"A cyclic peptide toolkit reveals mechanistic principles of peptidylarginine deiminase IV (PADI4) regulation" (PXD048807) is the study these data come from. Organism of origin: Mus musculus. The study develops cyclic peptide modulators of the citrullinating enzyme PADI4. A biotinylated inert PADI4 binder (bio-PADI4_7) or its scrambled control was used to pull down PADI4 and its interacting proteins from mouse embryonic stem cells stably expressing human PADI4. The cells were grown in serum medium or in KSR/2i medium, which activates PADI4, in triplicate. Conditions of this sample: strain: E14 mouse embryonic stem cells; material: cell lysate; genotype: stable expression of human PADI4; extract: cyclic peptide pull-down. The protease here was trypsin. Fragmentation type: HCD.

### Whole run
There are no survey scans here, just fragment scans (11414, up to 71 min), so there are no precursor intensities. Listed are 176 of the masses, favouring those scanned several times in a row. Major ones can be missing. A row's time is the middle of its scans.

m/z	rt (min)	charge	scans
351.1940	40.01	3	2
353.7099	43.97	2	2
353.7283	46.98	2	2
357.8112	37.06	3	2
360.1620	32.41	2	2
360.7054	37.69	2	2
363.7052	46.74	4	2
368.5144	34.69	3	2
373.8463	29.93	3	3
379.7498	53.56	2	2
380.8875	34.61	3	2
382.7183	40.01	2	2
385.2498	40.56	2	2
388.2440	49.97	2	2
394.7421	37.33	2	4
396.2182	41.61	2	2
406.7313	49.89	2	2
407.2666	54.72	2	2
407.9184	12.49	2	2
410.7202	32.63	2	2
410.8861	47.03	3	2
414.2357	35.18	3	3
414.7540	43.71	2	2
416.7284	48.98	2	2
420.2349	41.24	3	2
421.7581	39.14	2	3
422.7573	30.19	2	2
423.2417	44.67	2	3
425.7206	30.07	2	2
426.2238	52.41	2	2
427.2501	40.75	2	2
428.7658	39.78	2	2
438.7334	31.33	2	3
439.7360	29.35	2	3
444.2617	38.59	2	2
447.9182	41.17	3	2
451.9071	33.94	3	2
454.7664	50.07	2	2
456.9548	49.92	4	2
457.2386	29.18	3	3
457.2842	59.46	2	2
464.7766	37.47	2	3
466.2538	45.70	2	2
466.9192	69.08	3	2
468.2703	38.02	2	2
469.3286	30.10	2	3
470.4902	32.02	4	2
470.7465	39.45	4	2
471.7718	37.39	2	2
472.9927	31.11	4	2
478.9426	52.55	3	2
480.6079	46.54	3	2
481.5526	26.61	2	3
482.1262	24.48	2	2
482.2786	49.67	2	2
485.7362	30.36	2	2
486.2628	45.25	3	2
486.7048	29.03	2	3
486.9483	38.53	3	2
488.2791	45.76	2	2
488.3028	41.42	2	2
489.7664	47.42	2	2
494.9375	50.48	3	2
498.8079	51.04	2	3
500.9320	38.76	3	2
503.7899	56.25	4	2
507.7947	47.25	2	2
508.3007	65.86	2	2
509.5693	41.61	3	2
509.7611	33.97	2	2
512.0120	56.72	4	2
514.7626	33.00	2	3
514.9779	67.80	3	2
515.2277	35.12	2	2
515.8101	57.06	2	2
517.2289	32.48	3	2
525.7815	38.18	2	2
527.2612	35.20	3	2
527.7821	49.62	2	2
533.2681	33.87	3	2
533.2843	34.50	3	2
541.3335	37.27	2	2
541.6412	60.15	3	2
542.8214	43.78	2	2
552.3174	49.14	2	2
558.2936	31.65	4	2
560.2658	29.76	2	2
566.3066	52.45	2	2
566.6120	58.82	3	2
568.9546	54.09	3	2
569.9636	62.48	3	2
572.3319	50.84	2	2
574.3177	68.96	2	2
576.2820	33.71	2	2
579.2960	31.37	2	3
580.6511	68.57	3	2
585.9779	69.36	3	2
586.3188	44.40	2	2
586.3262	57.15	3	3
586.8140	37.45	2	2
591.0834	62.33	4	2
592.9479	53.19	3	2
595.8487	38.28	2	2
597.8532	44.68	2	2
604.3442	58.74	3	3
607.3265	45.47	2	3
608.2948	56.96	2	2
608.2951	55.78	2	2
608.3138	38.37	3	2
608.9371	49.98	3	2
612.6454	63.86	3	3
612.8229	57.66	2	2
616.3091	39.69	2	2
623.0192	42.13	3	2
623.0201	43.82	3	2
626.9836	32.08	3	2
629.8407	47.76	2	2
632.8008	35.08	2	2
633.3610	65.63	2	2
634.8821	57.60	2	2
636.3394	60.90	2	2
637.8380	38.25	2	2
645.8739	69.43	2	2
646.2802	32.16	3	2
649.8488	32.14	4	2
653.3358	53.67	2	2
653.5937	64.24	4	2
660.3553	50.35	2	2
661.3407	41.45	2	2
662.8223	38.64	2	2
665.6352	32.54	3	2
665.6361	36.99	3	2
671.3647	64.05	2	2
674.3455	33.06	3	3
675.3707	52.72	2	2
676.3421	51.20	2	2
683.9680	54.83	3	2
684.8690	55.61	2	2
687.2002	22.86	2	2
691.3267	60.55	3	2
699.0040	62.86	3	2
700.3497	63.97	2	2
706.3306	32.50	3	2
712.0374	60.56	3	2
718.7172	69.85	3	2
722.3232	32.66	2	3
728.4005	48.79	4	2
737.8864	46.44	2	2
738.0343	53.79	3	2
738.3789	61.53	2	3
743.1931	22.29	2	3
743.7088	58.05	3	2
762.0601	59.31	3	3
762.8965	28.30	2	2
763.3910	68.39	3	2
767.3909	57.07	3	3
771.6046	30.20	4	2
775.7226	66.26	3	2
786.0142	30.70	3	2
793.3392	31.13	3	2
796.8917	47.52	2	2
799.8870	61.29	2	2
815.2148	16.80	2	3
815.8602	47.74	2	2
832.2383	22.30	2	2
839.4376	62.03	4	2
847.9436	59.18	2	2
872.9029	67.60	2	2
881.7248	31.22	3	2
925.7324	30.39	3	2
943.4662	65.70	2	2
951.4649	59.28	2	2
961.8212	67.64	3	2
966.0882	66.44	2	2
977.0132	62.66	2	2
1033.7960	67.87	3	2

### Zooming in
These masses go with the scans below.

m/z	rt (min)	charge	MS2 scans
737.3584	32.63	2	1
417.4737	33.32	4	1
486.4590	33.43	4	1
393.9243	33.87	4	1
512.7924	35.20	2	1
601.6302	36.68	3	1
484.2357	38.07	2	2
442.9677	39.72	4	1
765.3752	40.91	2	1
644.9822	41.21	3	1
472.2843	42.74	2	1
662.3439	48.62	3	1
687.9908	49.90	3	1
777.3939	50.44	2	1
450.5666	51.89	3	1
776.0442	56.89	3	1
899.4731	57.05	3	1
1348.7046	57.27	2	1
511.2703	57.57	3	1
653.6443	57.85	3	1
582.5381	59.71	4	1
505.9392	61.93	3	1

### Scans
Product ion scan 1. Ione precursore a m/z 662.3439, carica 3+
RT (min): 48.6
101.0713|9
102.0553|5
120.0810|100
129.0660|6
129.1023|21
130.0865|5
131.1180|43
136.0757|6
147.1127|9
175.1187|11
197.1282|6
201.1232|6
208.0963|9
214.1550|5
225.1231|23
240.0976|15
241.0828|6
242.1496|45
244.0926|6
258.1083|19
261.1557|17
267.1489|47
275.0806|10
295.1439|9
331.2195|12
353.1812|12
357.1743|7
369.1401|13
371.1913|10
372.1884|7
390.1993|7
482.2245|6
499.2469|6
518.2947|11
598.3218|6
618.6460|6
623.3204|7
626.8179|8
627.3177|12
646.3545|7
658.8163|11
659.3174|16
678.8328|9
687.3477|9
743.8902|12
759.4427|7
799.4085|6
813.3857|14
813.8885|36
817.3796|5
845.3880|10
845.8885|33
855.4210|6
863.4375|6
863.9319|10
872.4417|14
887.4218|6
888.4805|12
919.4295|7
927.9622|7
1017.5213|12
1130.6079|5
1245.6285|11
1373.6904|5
Proposed peptide: LQEQLQDLEELQKENK
Est. probability: 0.99
Also possible: none
Assigned peaks: Q immonium = 101.07, E immonium = 102.06, y_1-H2O = 129.10, y_1-NH3 = 130.09, y_1 = 147.11, a_2 = 214.16, b_2-NH3 = 225.12, b_2 = 242.15, y_2 = 261.16, b_3-H2O = 353.18, LQD internal = 357.17, b_3 = 371.19, y_3-H2O = 372.19, y_3 = 390.20, b_4-NH3 = 482.22, b_4 = 499.25, y_4 = 518.29, y_10²⁺ = 623.32, y_5 = 646.35, y_11-NH3²⁺ = 678.83, y_11²⁺ = 687.35, y_12²⁺ = 743.89, y_6 = 759.44, y_13-NH3²⁺ = 799.41, b_7 = 855.42, y_14-H2O²⁺ = 863.44, y_14-NH3²⁺ = 863.93, y_14²⁺ = 872.44, y_7 = 888.48, y_15-NH3²⁺ = 927.96, y_8 = 1017.52, y_9 = 1130.61, y_10 = 1245.63, y_11 = 1373.69

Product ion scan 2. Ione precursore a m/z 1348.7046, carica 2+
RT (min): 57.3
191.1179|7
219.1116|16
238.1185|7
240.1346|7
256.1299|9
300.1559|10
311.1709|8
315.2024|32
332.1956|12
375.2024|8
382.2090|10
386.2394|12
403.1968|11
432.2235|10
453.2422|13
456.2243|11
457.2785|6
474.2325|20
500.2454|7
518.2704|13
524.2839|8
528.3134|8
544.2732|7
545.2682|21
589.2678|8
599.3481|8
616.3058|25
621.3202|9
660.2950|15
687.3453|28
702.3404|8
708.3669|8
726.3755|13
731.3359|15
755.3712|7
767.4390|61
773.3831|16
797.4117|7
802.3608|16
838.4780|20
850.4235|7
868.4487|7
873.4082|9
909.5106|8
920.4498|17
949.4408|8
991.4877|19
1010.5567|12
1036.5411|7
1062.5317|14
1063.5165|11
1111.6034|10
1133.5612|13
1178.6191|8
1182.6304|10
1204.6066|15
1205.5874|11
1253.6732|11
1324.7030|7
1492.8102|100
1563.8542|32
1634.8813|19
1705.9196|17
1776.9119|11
Proposed peptide: AFLADPSAFAAAAPAAAATTAAPAAAAAPAK
Est. probability: 0.99
Also possible: none
Assigned peaks: a_2 = 191.12, b_2 = 219.11, PSA-H2O internal = 238.12, AAP internal = 240.13, PSA internal = 256.13, LAD internal = 300.16, AAAP internal = 311.17, y_3 = 315.20, b_3 = 332.20, PAAAA internal = 382.21, y_4 = 386.24, PSAF internal = 403.20, PAAAAA internal = 453.24, y_5 = 457.28, PSAFA internal = 474.23, b_5-H2O = 500.25, b_5 = 518.27, y_6 = 528.31, PSAFAA internal = 545.27, y_7 = 599.35, b_7 = 702.34, b_8-H2O = 755.37, y_9 = 767.44, b_8 = 773.38, y_10 = 838.48, y_11 = 909.51, b_9 = 920.45, b_10 = 991.49, y_12 = 1010.56, b_11 = 1062.53, y_13 = 1111.60, b_12 = 1133.56, y_14 = 1182.63, b_13 = 1204.61, y_15 = 1253.67, y_16 = 1324.70, y_18 = 1492.81, y_19 = 1563.85, y_20 = 1634.88, y_21 = 1705.92

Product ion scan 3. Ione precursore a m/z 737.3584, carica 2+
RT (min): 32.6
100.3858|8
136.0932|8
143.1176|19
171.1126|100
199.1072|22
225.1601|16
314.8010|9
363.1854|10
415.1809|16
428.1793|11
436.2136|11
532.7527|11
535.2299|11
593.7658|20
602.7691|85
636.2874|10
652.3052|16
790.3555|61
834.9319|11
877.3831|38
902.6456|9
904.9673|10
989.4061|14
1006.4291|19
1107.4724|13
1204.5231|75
Proposed peptide: VAVPTESPGTGDSEK
Est. probability: 0.99
Also possible: none
Assigned peaks: a_2 = 143.12, b_2 = 171.11, PT internal = 199.11, y_3 = 363.19, PTES internal = 415.18, PGTGD internal = 428.18, y_5 = 535.23, y_12-H2O²⁺ = 593.77, y_12²⁺ = 602.77, y_6 = 636.29, y_13²⁺ = 652.31, y_8 = 790.36, y_9 = 877.38, y_10-NH3 = 989.41, y_10 = 1006.43, y_11 = 1107.47, y_12 = 1204.52

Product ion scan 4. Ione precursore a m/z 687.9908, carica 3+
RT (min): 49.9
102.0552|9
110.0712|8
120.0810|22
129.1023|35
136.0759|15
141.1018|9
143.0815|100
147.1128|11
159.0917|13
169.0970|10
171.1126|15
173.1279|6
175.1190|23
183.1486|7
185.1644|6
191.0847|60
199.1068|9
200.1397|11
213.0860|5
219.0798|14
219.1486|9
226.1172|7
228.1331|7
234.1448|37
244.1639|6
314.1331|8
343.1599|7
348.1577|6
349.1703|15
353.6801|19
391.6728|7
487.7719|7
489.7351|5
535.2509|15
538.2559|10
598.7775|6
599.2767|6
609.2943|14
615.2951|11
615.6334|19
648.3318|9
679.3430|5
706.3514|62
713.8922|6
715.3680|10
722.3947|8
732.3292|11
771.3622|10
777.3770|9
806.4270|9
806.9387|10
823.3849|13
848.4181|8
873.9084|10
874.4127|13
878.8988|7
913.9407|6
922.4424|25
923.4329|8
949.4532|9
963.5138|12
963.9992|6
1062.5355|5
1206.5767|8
Proposed peptide: SMPTSQSHGSLTAELWDSK
Est. probability: 0.99
Also possible: none
Assigned peaks: E immonium = 102.06, H immonium = 110.07, y_1-H2O = 129.10, y_1 = 147.11, W immonium = 159.09, a_2 = 191.08, b_2 = 219.08, y_2 = 234.14, y_3 = 349.17, y_4 = 535.25, b_12-H2O²⁺ = 598.78, b_12-H2O²⁺ isotope = 599.28, y_17³⁺ = 615.30, y_17³⁺ isotope = 615.63, y_5 = 648.33, y_14-NH3²⁺ = 771.36, y_6 = 777.38, y_15²⁺ = 823.38, y_7 = 848.42, y_16²⁺ = 873.91, y_16²⁺ isotope = 874.41, y_17-NH3²⁺ = 913.94, y_17²⁺ = 922.44, y_8 = 949.45, y_9 = 1062.54, y_11 = 1206.58

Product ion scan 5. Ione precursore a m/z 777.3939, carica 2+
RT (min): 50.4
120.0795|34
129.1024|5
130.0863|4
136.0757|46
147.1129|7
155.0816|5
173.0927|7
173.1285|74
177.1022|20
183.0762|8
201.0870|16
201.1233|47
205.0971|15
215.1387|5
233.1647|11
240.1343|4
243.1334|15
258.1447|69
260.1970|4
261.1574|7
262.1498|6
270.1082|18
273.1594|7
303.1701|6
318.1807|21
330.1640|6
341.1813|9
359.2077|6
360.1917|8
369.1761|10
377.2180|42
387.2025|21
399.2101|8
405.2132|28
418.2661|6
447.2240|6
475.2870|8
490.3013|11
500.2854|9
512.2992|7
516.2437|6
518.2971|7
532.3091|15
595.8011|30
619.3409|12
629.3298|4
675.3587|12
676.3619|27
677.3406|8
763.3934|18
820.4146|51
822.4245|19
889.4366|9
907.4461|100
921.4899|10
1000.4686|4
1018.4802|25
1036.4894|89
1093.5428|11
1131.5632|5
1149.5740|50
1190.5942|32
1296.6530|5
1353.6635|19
Proposed peptide: SLGFLESGSGSGGGTLK
Est. probability: 0.99
Also possible: none
Assigned peaks: F immonium = 120.08, y_1-H2O = 129.10, y_1-NH3 = 130.09, y_1 = 147.11, a_2 = 173.13, GF-CO internal = 177.10, b_2 = 201.12, GF internal = 205.10, TL internal = 215.14, FL-CO internal = 233.16, b_3-H2O = 240.13, LE internal = 243.13, b_3 = 258.14, y_2 = 260.20, FL internal = 261.16, LGF internal = 318.18, LES internal = 330.16, a_4 = 377.22, b_4-H2O = 387.20, b_4 = 405.21, y_4 = 418.27, GFLE internal = 447.22, y_5 = 475.29, a_5 = 490.30, b_5-H2O = 500.29, b_5 = 518.30, y_6 = 532.31, y_7 = 619.34, b_6-H2O = 629.33, y_8 = 676.36, y_15²⁺ = 677.34, y_9 = 763.39, y_10 = 820.41, y_11-H2O = 889.44, y_11 = 907.45, y_12-H2O = 1018.48, y_12 = 1036.49, y_13-H2O = 1131.56, y_13 = 1149.57, y_14 = 1296.65, y_15 = 1353.66

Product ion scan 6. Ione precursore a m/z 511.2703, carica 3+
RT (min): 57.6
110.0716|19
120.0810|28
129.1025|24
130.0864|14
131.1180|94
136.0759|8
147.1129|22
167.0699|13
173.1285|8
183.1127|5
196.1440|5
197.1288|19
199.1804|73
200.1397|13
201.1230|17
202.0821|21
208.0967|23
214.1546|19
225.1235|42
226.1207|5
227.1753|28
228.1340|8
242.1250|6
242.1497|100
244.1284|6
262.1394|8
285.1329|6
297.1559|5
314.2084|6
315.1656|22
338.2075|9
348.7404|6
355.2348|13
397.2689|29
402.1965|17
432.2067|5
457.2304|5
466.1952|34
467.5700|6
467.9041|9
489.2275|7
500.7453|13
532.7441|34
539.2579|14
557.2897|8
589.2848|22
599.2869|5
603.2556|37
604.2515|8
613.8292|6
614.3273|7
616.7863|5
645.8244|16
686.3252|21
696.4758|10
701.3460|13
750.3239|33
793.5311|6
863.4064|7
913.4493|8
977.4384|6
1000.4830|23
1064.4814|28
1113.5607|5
Proposed peptide: LQLLSNLFHGM(+15.99)DK
Est. probability: 0.99
Also possible: none
Assigned peaks: H immonium = 110.07, F immonium = 120.08, y_1-H2O = 129.10, y_1-NH3 = 130.09, y_1 = 147.11, LS-CO internal = 173.13, LS-H2O internal = 183.11, LL-CO internal = 199.18, NL-CO internal = 200.14, LS internal = 201.12, SN internal = 202.08, a_2 = 214.15, b_2-NH3 = 225.12, LL internal = 227.18, NL internal = 228.13, b_2 = 242.15, y_2-H2O = 244.13, y_2 = 262.14, FH internal = 285.13, LSN-H2O internal = 297.16, LLS internal = 314.21, LSN internal = 315.17, b_3-NH3 = 338.21, b_3 = 355.23, y_4-CH4SO = 402.20, y_7²⁺ = 432.21, y_8-CH4SO²⁺ = 457.23, y_4 = 466.20, y_8²⁺ = 489.23, y_9-CH4SO²⁺ = 500.75, y_9²⁺ = 532.74, y_5-CH4SO = 539.26, y_10-CH4SO²⁺ = 557.29, y_10²⁺ = 589.28, y_5 = 603.26, y_11-CH4SO²⁺ = 613.83, y_11-CH4SO²⁺ isotope = 614.33, y_11²⁺ = 645.82, y_6-CH4SO = 686.33, y_12-NH3²⁺ = 701.35, y_6 = 750.32, y_7 = 863.41, y_8-CH4SO = 913.45, y_9-CH4SO = 1000.48, y_9 = 1064.48, y_10-CH4SO = 1113.56

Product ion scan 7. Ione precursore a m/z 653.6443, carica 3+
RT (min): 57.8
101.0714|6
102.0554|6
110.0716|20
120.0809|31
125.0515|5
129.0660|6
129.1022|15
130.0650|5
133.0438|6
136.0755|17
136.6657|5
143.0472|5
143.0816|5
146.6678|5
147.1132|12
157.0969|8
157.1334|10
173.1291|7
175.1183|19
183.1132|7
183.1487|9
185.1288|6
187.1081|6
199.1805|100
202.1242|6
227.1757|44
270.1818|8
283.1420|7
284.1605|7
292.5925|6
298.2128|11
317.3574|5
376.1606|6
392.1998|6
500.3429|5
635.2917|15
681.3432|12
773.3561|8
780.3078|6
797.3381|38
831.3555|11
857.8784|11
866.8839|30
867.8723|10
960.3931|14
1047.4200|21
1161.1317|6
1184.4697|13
Proposed peptide: LLAAGTFTHSYPFC(+57.02)W(+31.99)R
Est. probability: 0.40
Also possible: none
Assigned peaks: AG-CO internal = 101.07, H immonium = 110.07, F immonium = 120.08, AG internal = 129.07, C(cam) immonium = 133.04, Y immonium = 136.08, AA internal = 143.08, LA-CO internal = 157.13, y_1 = 175.12, LA internal = 185.13, a_2 = 199.18, b_2 = 227.18, b_3 = 298.21, y_2-NH3 = 376.16, y_5-NH3 = 780.31, y_5 = 797.34, y_13²⁺ = 831.36, y_14-H2O²⁺ = 857.88, y_14²⁺ = 866.88, y_6 = 960.39, y_7 = 1047.42

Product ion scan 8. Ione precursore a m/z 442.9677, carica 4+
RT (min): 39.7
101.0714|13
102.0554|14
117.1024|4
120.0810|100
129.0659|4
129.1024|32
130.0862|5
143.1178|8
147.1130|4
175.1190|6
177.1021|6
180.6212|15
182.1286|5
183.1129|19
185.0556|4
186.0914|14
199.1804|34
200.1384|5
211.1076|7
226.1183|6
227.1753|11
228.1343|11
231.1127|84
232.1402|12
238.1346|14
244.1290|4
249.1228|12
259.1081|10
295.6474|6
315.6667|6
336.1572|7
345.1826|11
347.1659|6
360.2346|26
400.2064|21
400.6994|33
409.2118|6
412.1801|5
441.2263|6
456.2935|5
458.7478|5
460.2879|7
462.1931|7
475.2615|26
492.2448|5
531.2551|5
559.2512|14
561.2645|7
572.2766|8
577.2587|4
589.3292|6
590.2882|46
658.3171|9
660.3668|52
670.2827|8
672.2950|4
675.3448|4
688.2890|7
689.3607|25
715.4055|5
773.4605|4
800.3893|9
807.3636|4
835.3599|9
Proposed peptide: EFEDKGFVQVDDGRK
Est. probability: 0.99
Also possible: none
Assigned peaks: Q immonium = 101.07, a_1 = 102.06, F immonium = 120.08, y_1-H2O = 129.10, y_1-NH3 = 130.09, y_1 = 147.11, y_3²⁺ = 180.62, VQ-CO internal = 200.14, VQ internal = 228.13, y_4²⁺ = 238.13, DK internal = 244.13, a_2 = 249.12, b_2-H2O = 259.11, y_5²⁺ = 295.65, y_6²⁺ = 345.18, y_3 = 360.23, y_7-H2O²⁺ = 400.21, y_7-NH3²⁺ = 400.70, y_7²⁺ = 409.21, y_8²⁺ = 458.75, y_4 = 475.26, y_5-H2O = 572.28, y_5 = 590.29, b_6-H2O = 688.29, y_6 = 689.36, y_7-NH3 = 800.39, b_7-H2O = 835.36

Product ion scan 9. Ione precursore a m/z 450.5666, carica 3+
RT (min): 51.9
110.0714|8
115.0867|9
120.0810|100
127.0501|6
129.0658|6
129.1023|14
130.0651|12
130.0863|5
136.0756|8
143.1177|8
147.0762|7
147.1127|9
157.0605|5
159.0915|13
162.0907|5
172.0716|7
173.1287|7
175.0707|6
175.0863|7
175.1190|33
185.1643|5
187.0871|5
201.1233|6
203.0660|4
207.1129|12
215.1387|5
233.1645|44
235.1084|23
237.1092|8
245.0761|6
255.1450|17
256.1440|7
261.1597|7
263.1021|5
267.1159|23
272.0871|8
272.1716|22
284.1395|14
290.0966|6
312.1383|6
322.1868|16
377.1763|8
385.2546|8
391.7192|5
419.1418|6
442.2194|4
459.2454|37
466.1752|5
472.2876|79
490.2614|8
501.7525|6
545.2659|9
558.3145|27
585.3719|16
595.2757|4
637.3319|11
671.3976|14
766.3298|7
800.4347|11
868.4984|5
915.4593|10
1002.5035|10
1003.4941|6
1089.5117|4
Proposed peptide: IFSSDELVHFR
Est. probability: 0.99
Also possible: none
Assigned peaks: H immonium = 110.07, F immonium = 120.08, SS-CO internal = 147.08, SS-H2O internal = 157.06, SS internal = 175.07, y_1 = 175.12, SD internal = 203.07, FS-CO internal = 207.11, a_2 = 233.16, FS internal = 235.11, DE internal = 245.08, b_2 = 261.16, SSD-H2O internal = 272.09, SSD internal = 290.10, y_2 = 322.19, y_6-H2O²⁺ = 391.72, SSDE internal = 419.14, y_3-NH3 = 442.22, y_3 = 459.25, y_8²⁺ = 501.75, y_9²⁺ = 545.27, y_4 = 558.31, y_5 = 671.40, y_6 = 800.43, y_7 = 915.46, y_8 = 1002.50

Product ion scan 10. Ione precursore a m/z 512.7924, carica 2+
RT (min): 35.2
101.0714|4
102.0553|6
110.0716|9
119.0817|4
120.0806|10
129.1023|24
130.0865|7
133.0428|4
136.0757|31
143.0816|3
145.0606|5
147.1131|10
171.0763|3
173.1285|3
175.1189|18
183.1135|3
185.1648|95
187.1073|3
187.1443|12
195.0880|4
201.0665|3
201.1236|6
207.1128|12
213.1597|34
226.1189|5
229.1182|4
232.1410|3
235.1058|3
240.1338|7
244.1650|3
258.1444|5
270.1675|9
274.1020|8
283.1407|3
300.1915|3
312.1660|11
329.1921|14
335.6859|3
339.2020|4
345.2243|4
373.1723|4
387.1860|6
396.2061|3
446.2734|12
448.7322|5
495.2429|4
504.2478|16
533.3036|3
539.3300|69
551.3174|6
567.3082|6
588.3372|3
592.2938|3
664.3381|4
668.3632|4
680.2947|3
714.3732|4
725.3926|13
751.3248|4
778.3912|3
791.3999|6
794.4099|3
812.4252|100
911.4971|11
Proposed peptide: IVSGEPLPGR
Est. probability: 0.99
Also possible: none
Assigned peaks: E immonium = 102.06, SG internal = 145.06, y_1 = 175.12, a_2 = 185.16, VS internal = 187.11, b_2 = 213.16, y_2 = 232.14, y_5²⁺ = 270.17, SGE internal = 274.10, b_3 = 300.19, y_3-NH3 = 312.17, y_3 = 329.19, b_4-H2O = 339.20, VSGE internal = 373.17, y_5 = 539.33, y_7 = 725.39, y_8-H2O = 794.41, y_8 = 812.43, y_9 = 911.50

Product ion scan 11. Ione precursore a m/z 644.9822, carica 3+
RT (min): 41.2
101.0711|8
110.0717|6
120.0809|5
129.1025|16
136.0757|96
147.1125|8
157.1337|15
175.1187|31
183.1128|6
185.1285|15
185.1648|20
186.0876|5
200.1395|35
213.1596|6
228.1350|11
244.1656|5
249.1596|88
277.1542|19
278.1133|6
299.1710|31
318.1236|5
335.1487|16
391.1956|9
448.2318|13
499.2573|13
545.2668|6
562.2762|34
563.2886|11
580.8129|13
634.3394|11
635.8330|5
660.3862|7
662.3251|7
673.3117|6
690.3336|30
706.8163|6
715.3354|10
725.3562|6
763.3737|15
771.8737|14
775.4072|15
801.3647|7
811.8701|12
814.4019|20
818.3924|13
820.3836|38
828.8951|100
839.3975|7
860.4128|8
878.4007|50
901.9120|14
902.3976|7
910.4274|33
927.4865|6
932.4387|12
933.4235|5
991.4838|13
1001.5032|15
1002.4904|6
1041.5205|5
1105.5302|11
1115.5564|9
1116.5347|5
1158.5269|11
Proposed peptide: LYNIRDPENQQNLC(+57.02)R
Est. probability: 0.99
Also possible: none
Assigned peaks: Q immonium = 101.07, Y immonium = 136.08, y_1 = 175.12, NI-CO internal = 200.14, NI internal = 228.14, a_2 = 249.16, b_2 = 277.15, YN internal = 278.11, y_2-NH3 = 318.12, y_2 = 335.15, b_3 = 391.20, y_3 = 448.23, y_4 = 562.28, b_5 = 660.39, y_5-NH3 = 673.31, y_5 = 690.33, y_11-NH3²⁺ = 706.82, y_11²⁺ = 715.34, y_12²⁺ = 771.87, b_6 = 775.41, y_6-NH3 = 801.36, y_6 = 818.39, y_13-NH3²⁺ = 820.38, y_13²⁺ = 828.90, y_14-NH3²⁺ = 901.91, y_14²⁺ = 910.43, y_7 = 932.44, b_8 = 1001.50, y_9 = 1158.53
Further peaks fit a co-eluting peptide: LANIDEAM(+15.99)LQR [z=2] - b_2 = 185.13, b_3 = 299.17, y_6 = 763.37, y_7 = 878.40, y_8 = 991.48, y_9 = 1105.53

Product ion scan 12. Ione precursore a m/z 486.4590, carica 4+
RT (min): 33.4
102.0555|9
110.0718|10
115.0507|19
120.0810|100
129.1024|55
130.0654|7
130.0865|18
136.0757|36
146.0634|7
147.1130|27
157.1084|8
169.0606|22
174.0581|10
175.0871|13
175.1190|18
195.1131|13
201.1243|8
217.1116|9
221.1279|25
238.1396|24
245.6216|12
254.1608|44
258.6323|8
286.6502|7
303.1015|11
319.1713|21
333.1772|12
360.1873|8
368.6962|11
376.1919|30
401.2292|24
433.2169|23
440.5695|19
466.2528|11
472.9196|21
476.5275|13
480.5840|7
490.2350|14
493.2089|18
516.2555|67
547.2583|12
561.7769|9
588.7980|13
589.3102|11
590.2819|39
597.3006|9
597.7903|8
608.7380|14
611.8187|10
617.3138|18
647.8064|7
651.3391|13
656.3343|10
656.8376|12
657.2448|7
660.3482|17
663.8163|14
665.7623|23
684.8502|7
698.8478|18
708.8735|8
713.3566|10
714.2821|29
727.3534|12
Proposed peptide: RPFDPNDRC(+57.02)YEC(+57.02)GEK
Est. probability: 0.99
Also possible: none
Assigned peaks: E immonium = 102.06, F immonium = 120.08, y_1-H2O = 129.10, y_1-NH3 = 130.09, Y immonium = 136.08, y_1 = 147.11, b_2 = 254.16, b_4²⁺ = 258.63, y_3 = 333.18, b_3 = 401.23, y_11³⁺ = 476.53, y_4 = 493.21, b_4 = 516.26, y_9²⁺ = 608.74, y_10-NH3²⁺ = 657.24, y_10²⁺ = 665.76, y_11²⁺ = 714.28, b_6 = 727.35

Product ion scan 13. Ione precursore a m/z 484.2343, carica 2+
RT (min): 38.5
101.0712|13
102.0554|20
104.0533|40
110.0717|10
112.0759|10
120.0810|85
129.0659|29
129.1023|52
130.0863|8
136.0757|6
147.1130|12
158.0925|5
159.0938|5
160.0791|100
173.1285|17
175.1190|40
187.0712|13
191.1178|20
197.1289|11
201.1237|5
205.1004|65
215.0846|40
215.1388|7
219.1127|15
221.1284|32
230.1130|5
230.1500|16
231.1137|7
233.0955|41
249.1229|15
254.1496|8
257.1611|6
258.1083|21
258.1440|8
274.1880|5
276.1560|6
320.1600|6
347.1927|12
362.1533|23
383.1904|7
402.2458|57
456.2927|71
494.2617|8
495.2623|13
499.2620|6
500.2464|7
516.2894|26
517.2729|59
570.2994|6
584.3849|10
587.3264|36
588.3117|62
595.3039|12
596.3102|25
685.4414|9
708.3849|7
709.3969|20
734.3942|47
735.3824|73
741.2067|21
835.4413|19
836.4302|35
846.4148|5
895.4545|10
Proposed peptide: MTC(+57.02)RLMR
Est. probability: 0.50
Also possible: none
Assigned peaks: M immonium = 104.05, y_1-NH3 = 158.09, y_1 = 175.12, a_2 = 205.10, b_2-H2O = 215.08, b_2 = 233.10, y_5 = 735.38, y_6 = 836.43

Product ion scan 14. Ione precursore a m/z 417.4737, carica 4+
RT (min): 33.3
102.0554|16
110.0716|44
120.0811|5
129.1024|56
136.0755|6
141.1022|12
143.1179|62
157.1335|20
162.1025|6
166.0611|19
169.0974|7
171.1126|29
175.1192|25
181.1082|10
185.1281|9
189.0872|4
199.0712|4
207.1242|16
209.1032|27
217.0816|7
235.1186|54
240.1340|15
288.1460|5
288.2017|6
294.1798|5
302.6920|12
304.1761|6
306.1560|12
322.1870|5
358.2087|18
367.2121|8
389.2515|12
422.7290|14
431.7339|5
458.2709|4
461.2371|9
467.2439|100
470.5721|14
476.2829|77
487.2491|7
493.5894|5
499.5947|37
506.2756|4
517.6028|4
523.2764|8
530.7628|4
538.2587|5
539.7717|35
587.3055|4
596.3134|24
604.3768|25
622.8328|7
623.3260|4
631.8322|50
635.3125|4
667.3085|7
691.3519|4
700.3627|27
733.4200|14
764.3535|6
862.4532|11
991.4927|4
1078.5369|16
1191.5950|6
Proposed peptide: VAPHALSEEEKSTLR
Est. probability: 0.99
Also possible: none
Assigned peaks: E immonium = 102.06, H immonium = 110.07, AP-CO internal = 141.10, a_2 = 143.12, AL-CO internal = 157.13, AP internal = 169.10, b_2 = 171.11, y_1 = 175.12, HA-CO internal = 181.11, AL internal = 185.13, ST internal = 189.09, SE-H2O internal = 199.07, PH-CO internal = 207.12, HA internal = 209.10, SE internal = 217.08, PH internal = 235.12, y_2 = 288.20, y_5-NH3²⁺ = 294.18, y_5²⁺ = 302.69, APH internal = 306.16, HAL internal = 322.19, y_6-H2O²⁺ = 358.21, y_6²⁺ = 367.21, y_3 = 389.25, y_7-H2O²⁺ = 422.73, y_7²⁺ = 431.73, y_4-H2O = 458.27, y_12³⁺ = 467.24, y_4 = 476.28, y_8-H2O²⁺ = 487.25, y_13³⁺ = 499.59, y_14³⁺ = 523.28, y_9-H2O²⁺ = 530.76, y_9²⁺ = 539.77, y_5 = 604.38, y_11-H2O²⁺ = 622.83, y_11-NH3²⁺ = 623.33, y_11²⁺ = 631.83, PHALSE internal = 635.31, y_12-H2O²⁺ = 691.35, y_12²⁺ = 700.36, y_6 = 733.42, y_7 = 862.45, y_9 = 1078.54, b_11 = 1191.60

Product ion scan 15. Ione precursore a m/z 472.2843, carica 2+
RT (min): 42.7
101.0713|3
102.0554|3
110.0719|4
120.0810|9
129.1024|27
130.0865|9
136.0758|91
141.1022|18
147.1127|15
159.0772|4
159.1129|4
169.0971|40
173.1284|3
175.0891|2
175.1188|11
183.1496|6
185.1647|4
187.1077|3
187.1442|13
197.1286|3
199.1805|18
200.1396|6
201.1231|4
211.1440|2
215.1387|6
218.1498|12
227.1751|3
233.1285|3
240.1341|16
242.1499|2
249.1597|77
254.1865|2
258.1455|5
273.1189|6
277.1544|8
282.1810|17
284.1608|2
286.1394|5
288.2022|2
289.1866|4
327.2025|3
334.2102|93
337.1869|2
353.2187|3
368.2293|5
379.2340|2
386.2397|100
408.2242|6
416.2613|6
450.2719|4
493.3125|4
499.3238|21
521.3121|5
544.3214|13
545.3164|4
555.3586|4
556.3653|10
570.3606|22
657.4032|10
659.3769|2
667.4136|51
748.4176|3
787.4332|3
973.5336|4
Proposed peptide: LYPAIPAAK
Est. probability: 0.99
Also possible: none
Assigned peaks: y_1-H2O = 129.10, y_1-NH3 = 130.09, Y immonium = 136.08, PA-CO internal = 141.10, y_1 = 147.11, PA internal = 169.10, IP-CO internal = 183.15, y_2-H2O = 200.14, y_2-NH3 = 201.12, IP internal = 211.14, y_2 = 218.15, PAA internal = 240.13, a_2 = 249.16, b_2 = 277.15, PAI internal = 282.18, y_3 = 289.19, y_7²⁺ = 334.21, AIPA internal = 353.22, y_4-H2O = 368.23, PAIP internal = 379.23, y_4 = 386.24, PAIPA internal = 450.27, y_5 = 499.32, y_6 = 570.36, y_7 = 667.41
Further peaks fit a co-eluting peptide: GDIIQLQR [z=2] - y_1 = 175.12, b_3 = 286.14, y_3 = 416.26, y_4 = 544.32, y_5 = 657.40

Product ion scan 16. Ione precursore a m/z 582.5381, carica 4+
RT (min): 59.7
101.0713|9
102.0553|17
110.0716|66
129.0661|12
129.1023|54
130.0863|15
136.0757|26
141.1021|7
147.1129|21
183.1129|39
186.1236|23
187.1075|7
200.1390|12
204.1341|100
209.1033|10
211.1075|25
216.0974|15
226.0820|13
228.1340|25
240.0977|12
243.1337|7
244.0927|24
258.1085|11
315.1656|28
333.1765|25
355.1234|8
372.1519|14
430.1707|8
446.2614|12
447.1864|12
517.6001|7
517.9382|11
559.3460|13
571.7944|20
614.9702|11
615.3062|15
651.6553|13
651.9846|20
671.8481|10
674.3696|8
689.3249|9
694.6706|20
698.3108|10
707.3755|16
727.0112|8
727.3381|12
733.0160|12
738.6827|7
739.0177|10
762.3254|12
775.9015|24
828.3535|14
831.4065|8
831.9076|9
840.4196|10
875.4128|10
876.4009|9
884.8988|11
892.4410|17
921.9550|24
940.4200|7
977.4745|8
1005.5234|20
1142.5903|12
Proposed peptide: LNEQYEHASIHLW(+31.99)DLLEGK
Est. probability: 0.90
Also possible: none
Assigned peaks: Q immonium = 101.07, E immonium = 102.06, H immonium = 110.07, y_1-H2O = 129.10, y_1-NH3 = 130.09, Y immonium = 136.08, y_1 = 147.11, y_2-H2O = 186.12, y_2-NH3 = 187.11, a_2 = 200.14, y_2 = 204.13, HA internal = 209.10, b_2-NH3 = 211.11, NE-CO internal = 216.10, NE-H2O internal = 226.08, b_2 = 228.13, EQ-H2O internal = 240.10, LE internal = 243.13, NE internal = 244.09, EQ internal = 258.11, y_3-H2O = 315.17, y_3 = 333.18, NEQ internal = 372.15, YEH internal = 430.17, y_4 = 446.26, LW(+31.99)D internal = 447.19, y_13³⁺ = 517.60, y_13³⁺ isotope = 517.94, y_5 = 559.35, y_9²⁺ = 571.79, y_15³⁺ = 614.97, y_15³⁺ isotope = 615.31, y_11²⁺ = 671.85, y_6 = 674.37, y_12²⁺ = 707.38, y_18³⁺ = 738.68, y_18³⁺ isotope = 739.02, y_13²⁺ = 775.90, y_14-H2O²⁺ = 831.41, y_14-NH3²⁺ = 831.91, y_14²⁺ = 840.42, y_7-NH3 = 875.41, b_14²⁺ = 884.90, y_7 = 892.44, y_15²⁺ = 921.96, y_16-NH3²⁺ = 977.47, y_8 = 1005.52, y_9 = 1142.59

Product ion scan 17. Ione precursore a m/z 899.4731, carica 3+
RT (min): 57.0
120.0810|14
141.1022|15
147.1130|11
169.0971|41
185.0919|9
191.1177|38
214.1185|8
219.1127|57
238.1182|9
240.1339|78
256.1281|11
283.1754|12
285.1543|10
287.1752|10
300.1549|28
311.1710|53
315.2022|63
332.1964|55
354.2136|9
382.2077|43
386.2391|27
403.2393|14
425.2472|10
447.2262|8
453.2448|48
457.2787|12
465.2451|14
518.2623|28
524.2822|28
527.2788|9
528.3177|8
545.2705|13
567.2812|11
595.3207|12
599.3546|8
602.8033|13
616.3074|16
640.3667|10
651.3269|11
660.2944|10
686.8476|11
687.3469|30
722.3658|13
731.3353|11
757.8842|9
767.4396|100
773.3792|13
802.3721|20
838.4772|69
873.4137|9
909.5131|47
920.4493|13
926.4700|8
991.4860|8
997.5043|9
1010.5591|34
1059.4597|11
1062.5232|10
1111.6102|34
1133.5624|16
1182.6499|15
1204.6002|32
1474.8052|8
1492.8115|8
The same neutral mass as scan 2, in a different charge state and at about the same time. Shared peaks include scan 2's y_7, y_9, y_10, y_11, y_12, y_13, y_14 and y_18.
Proposed peptide: AFLADPSAFAAAAPAAAATTAAPAAAAAPAK
Est. probability: 0.99
Also possible: none
Assigned peaks: F immonium = 120.08, AP-CO internal = 141.10, y_1 = 147.11, AP internal = 169.10, PS internal = 185.09, a_2 = 191.12, AAA internal = 214.12, b_2 = 219.11, PSA-H2O internal = 238.12, AAP internal = 240.13, PSA internal = 256.13, AAAA internal = 285.15, LAD internal = 300.15, AAAP internal = 311.17, y_3 = 315.20, b_3 = 332.20, PAAAA internal = 382.21, y_4 = 386.24, b_4 = 403.24, FLAD internal = 447.23, PAAAAA internal = 453.24, y_5 = 457.28, b_5 = 518.26, y_6 = 528.32, PSAFAA internal = 545.27, y_7 = 599.35, y_9 = 767.44, b_8 = 773.38, y_10 = 838.48, y_11 = 909.51, b_9 = 920.45, b_10 = 991.49, y_12 = 1010.56, b_11 = 1062.52, y_13 = 1111.61, b_12 = 1133.56, y_14 = 1182.65, b_13 = 1204.60, y_18-H2O = 1474.81, y_18 = 1492.81

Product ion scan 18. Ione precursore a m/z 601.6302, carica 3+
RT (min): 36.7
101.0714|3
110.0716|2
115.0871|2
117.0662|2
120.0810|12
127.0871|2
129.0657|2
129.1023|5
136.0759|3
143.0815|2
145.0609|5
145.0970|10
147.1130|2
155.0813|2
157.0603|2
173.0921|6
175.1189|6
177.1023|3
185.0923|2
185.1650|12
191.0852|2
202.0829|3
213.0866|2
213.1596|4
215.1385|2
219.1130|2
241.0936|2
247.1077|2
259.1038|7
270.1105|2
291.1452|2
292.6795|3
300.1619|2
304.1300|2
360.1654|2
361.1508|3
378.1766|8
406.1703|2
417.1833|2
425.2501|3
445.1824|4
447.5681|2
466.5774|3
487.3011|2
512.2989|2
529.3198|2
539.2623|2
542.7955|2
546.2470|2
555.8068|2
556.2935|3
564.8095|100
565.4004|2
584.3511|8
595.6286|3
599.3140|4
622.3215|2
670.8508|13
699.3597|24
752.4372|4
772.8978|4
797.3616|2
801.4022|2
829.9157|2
Proposed peptide: SGGGFGPDPGSGTTVPTRR
Est. probability: 0.99
Also possible: none
Assigned peaks: a_2 = 117.07, F immonium = 120.08, GP-CO internal = 127.09, b_2 = 145.06, GP internal = 155.08, y_1 = 175.12, PD-CO internal = 185.09, b_3 = 202.08, PD internal = 213.09, b_4-H2O = 241.09, b_4 = 259.10, GPD internal = 270.11, a_5 = 378.18, b_5 = 406.17, b_6-H2O = 445.18, y_4-NH3 = 512.30, y_4 = 529.32, y_11-H2O²⁺ = 555.81, y_11-NH3²⁺ = 556.29, y_11²⁺ = 564.81, p-H2O³⁺ = 595.63, y_12²⁺ = 622.32, y_13²⁺ = 670.85, y_14²⁺ = 699.36, y_15²⁺ = 772.90, y_16²⁺ = 801.40, y_17²⁺ = 829.92

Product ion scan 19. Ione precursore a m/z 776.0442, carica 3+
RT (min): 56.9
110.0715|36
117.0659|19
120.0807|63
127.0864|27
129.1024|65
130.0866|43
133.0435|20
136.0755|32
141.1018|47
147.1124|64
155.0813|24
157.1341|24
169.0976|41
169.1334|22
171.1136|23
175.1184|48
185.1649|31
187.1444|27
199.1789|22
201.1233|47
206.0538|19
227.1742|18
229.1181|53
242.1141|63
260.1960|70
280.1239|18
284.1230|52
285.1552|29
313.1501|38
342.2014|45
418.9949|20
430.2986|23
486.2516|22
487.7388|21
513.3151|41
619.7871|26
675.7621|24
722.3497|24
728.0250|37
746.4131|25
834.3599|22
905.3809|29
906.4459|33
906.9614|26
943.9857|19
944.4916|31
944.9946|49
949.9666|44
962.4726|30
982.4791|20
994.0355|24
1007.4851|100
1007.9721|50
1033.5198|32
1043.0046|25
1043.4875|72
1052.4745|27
Proposed peptide: SGPADSFNDRVFASEMNAGIIK
Est. probability: 0.90
Also possible: none
Assigned peaks: a_2 = 117.07, F immonium = 120.08, y_1-H2O = 129.10, y_1-NH3 = 130.09, y_1 = 147.11, y_3²⁺ = 187.14, b_3 = 242.11, y_2 = 260.20, PAD internal = 284.12, a_4 = 285.16, b_4 = 313.15, y_4 = 430.30, y_20³⁺ = 728.03, y_7 = 746.41, y_16²⁺ = 906.45, y_9-H2O = 944.49, y_17²⁺ = 949.97, y_18²⁺ = 1007.49, y_10 = 1033.52, y_19²⁺ = 1043.00

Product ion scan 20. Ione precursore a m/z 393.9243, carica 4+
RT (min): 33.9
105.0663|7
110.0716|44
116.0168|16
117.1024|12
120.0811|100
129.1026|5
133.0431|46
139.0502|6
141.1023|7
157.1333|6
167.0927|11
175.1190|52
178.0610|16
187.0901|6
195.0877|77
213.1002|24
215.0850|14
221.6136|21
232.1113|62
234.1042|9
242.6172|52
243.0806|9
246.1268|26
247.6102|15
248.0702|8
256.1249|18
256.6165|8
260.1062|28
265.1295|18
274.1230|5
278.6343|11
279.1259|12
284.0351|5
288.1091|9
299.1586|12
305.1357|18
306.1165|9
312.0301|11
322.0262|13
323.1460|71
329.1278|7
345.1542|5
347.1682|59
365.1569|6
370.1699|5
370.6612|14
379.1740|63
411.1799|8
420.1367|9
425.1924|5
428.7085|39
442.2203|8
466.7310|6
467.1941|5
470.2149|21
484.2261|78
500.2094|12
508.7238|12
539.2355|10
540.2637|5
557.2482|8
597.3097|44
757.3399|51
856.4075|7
Proposed peptide: GHQFSC(+57.02)VC(+57.02)LHGDR
Est. probability: 0.99
Also possible: none
Assigned peaks: H immonium = 110.07, F immonium = 120.08, C(cam) immonium = 133.04, a_2 = 167.09, y_1 = 175.12, b_2 = 195.09, C(+57.02)V-CO internal = 232.11, y_4-NH3²⁺ = 234.10, y_4²⁺ = 242.62, C(+57.02)L-CO internal = 246.13, SC(+57.02) internal = 248.07, C(+57.02)V internal = 260.11, C(+57.02)L internal = 274.12, b_5²⁺ = 279.13, y_5²⁺ = 299.16, b_3-H2O = 305.14, b_3-NH3 = 306.12, b_3 = 323.15, y_3 = 347.17, y_6-H2O²⁺ = 370.17, y_6-NH3²⁺ = 370.66, y_6²⁺ = 379.17, C(+57.02)LH internal = 411.18, C(+57.02)VC(+57.02) internal = 420.14, y_7²⁺ = 428.71, a_4 = 442.22, b_4 = 470.21, y_4 = 484.23, y_8-NH3²⁺ = 500.21, y_8²⁺ = 508.72, b_5-H2O = 539.24, b_5 = 557.25, y_5 = 597.31, y_6 = 757.34, y_7 = 856.41

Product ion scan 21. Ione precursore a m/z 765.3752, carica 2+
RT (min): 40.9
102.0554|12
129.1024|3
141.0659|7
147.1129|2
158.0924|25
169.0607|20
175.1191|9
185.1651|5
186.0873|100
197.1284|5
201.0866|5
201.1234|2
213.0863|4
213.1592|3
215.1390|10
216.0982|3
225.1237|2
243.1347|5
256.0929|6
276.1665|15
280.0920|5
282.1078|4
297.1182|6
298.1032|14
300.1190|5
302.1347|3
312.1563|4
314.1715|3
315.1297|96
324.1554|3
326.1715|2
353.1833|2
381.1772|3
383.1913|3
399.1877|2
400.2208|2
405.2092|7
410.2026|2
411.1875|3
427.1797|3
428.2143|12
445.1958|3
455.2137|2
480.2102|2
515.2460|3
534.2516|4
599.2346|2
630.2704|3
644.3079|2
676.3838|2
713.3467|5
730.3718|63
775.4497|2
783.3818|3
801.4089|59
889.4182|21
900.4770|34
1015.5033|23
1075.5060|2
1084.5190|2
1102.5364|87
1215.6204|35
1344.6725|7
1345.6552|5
Proposed peptide: NAEISDVAPVEETR
Est. probability: 0.99
Also possible: none
Assigned peaks: E immonium = 102.06, a_2 = 158.09, b_2-NH3 = 169.06, y_1 = 175.12, b_2 = 186.09, PV internal = 197.13, AE internal = 201.09, IS internal = 201.12, EI-CO internal = 215.14, EI-H2O internal = 225.12, EI internal = 243.13, y_2 = 276.17, b_3-H2O = 297.12, b_3-NH3 = 298.10, SDV internal = 302.13, AEI internal = 314.17, b_3 = 315.13, PVE internal = 326.17, DVAP internal = 383.19, a_4 = 400.22, y_3 = 405.21, b_4-H2O = 410.20, b_4-NH3 = 411.19, b_4 = 428.21, EISD internal = 445.20, PVEE internal = 455.21, b_5 = 515.25, y_4 = 534.25, b_6 = 630.27, y_6-NH3 = 713.35, y_6 = 730.37, y_7 = 801.41, y_8 = 900.48, y_9 = 1015.50, y_10-H2O = 1084.52, y_10 = 1102.54, y_11 = 1215.62, y_12 = 1344.67

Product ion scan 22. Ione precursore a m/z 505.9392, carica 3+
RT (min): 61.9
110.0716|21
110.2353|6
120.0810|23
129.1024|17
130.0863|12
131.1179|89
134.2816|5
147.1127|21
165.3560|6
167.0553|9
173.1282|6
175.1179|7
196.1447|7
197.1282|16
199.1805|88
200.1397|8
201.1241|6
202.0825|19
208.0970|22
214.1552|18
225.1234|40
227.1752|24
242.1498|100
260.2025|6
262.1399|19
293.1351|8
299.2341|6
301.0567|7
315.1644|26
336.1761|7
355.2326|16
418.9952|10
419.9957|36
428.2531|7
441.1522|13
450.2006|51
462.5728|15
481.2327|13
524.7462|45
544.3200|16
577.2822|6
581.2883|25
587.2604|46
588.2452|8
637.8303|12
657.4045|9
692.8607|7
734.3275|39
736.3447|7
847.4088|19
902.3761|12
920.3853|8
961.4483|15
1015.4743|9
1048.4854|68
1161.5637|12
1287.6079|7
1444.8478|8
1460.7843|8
Against scan 6, the neutral mass is about 15.99 Da lighter. The peaks in common include scan 6's b_2, b_3, y_1 and y_2. Moved by the same mass, divided by the ion's charge: scan 6's y_4 to 450.20, y_5 to 587.26, y_6 to 734.33, y_7 to 847.41, y_8²⁺ to 481.23.
Proposed peptide: LQLLSNLFHGMDK
Est. probability: 0.99
Also possible: none
Assigned peaks: H immonium = 110.07, F immonium = 120.08, y_1-H2O = 129.10, y_1-NH3 = 130.09, y_1 = 147.11, LS-CO internal = 173.13, LL-CO internal = 199.18, LS internal = 201.12, SN internal = 202.08, a_2 = 214.16, b_2-NH3 = 225.12, LL internal = 227.18, b_2 = 242.15, y_2 = 262.14, LSN internal = 315.16, b_3 = 355.23, HGMD internal = 441.15, y_4 = 450.20, y_8²⁺ = 481.23, y_9²⁺ = 524.75, y_10²⁺ = 581.29, y_5 = 587.26, y_11²⁺ = 637.83, y_12-H2O²⁺ = 692.86, y_6 = 734.33, y_7 = 847.41, y_8 = 961.45, y_9 = 1048.49, y_10 = 1161.56

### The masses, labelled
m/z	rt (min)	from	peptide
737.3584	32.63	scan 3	VAVPTESPGTGDSEK
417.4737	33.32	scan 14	VAPHALSEEEKSTLR
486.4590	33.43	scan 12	RPFDPNDRC(+57.02)YEC(+57.02)GEK
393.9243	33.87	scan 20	GHQFSC(+57.02)VC(+57.02)LHGDR
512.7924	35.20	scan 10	IVSGEPLPGR
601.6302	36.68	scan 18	SGGGFGPDPGSGTTVPTRR
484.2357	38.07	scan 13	MTC(+57.02)RLMR (uncertain)
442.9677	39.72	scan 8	EFEDKGFVQVDDGRK
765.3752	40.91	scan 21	NAEISDVAPVEETR
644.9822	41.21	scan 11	LYNIRDPENQQNLC(+57.02)R
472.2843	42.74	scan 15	LYPAIPAAK
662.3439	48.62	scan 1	LQEQLQDLEELQKENK
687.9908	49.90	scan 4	SMPTSQSHGSLTAELWDSK
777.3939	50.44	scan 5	SLGFLESGSGSGGGTLK
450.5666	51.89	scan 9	IFSSDELVHFR
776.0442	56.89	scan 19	SGPADSFNDRVFASEMNAGIIK
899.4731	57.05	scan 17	AFLADPSAFAAAAPAAAATTAAPAAAAAPAK
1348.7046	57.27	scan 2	AFLADPSAFAAAAPAAAATTAAPAAAAAPAK
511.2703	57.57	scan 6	LQLLSNLFHGM(+15.99)DK
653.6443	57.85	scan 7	LLAAGTFTHSYPFC(+57.02)W(+31.99)R (only a guess)
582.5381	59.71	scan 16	LNEQYEHASIHLW(+31.99)DLLEGK
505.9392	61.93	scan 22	LQLLSNLFHGMDK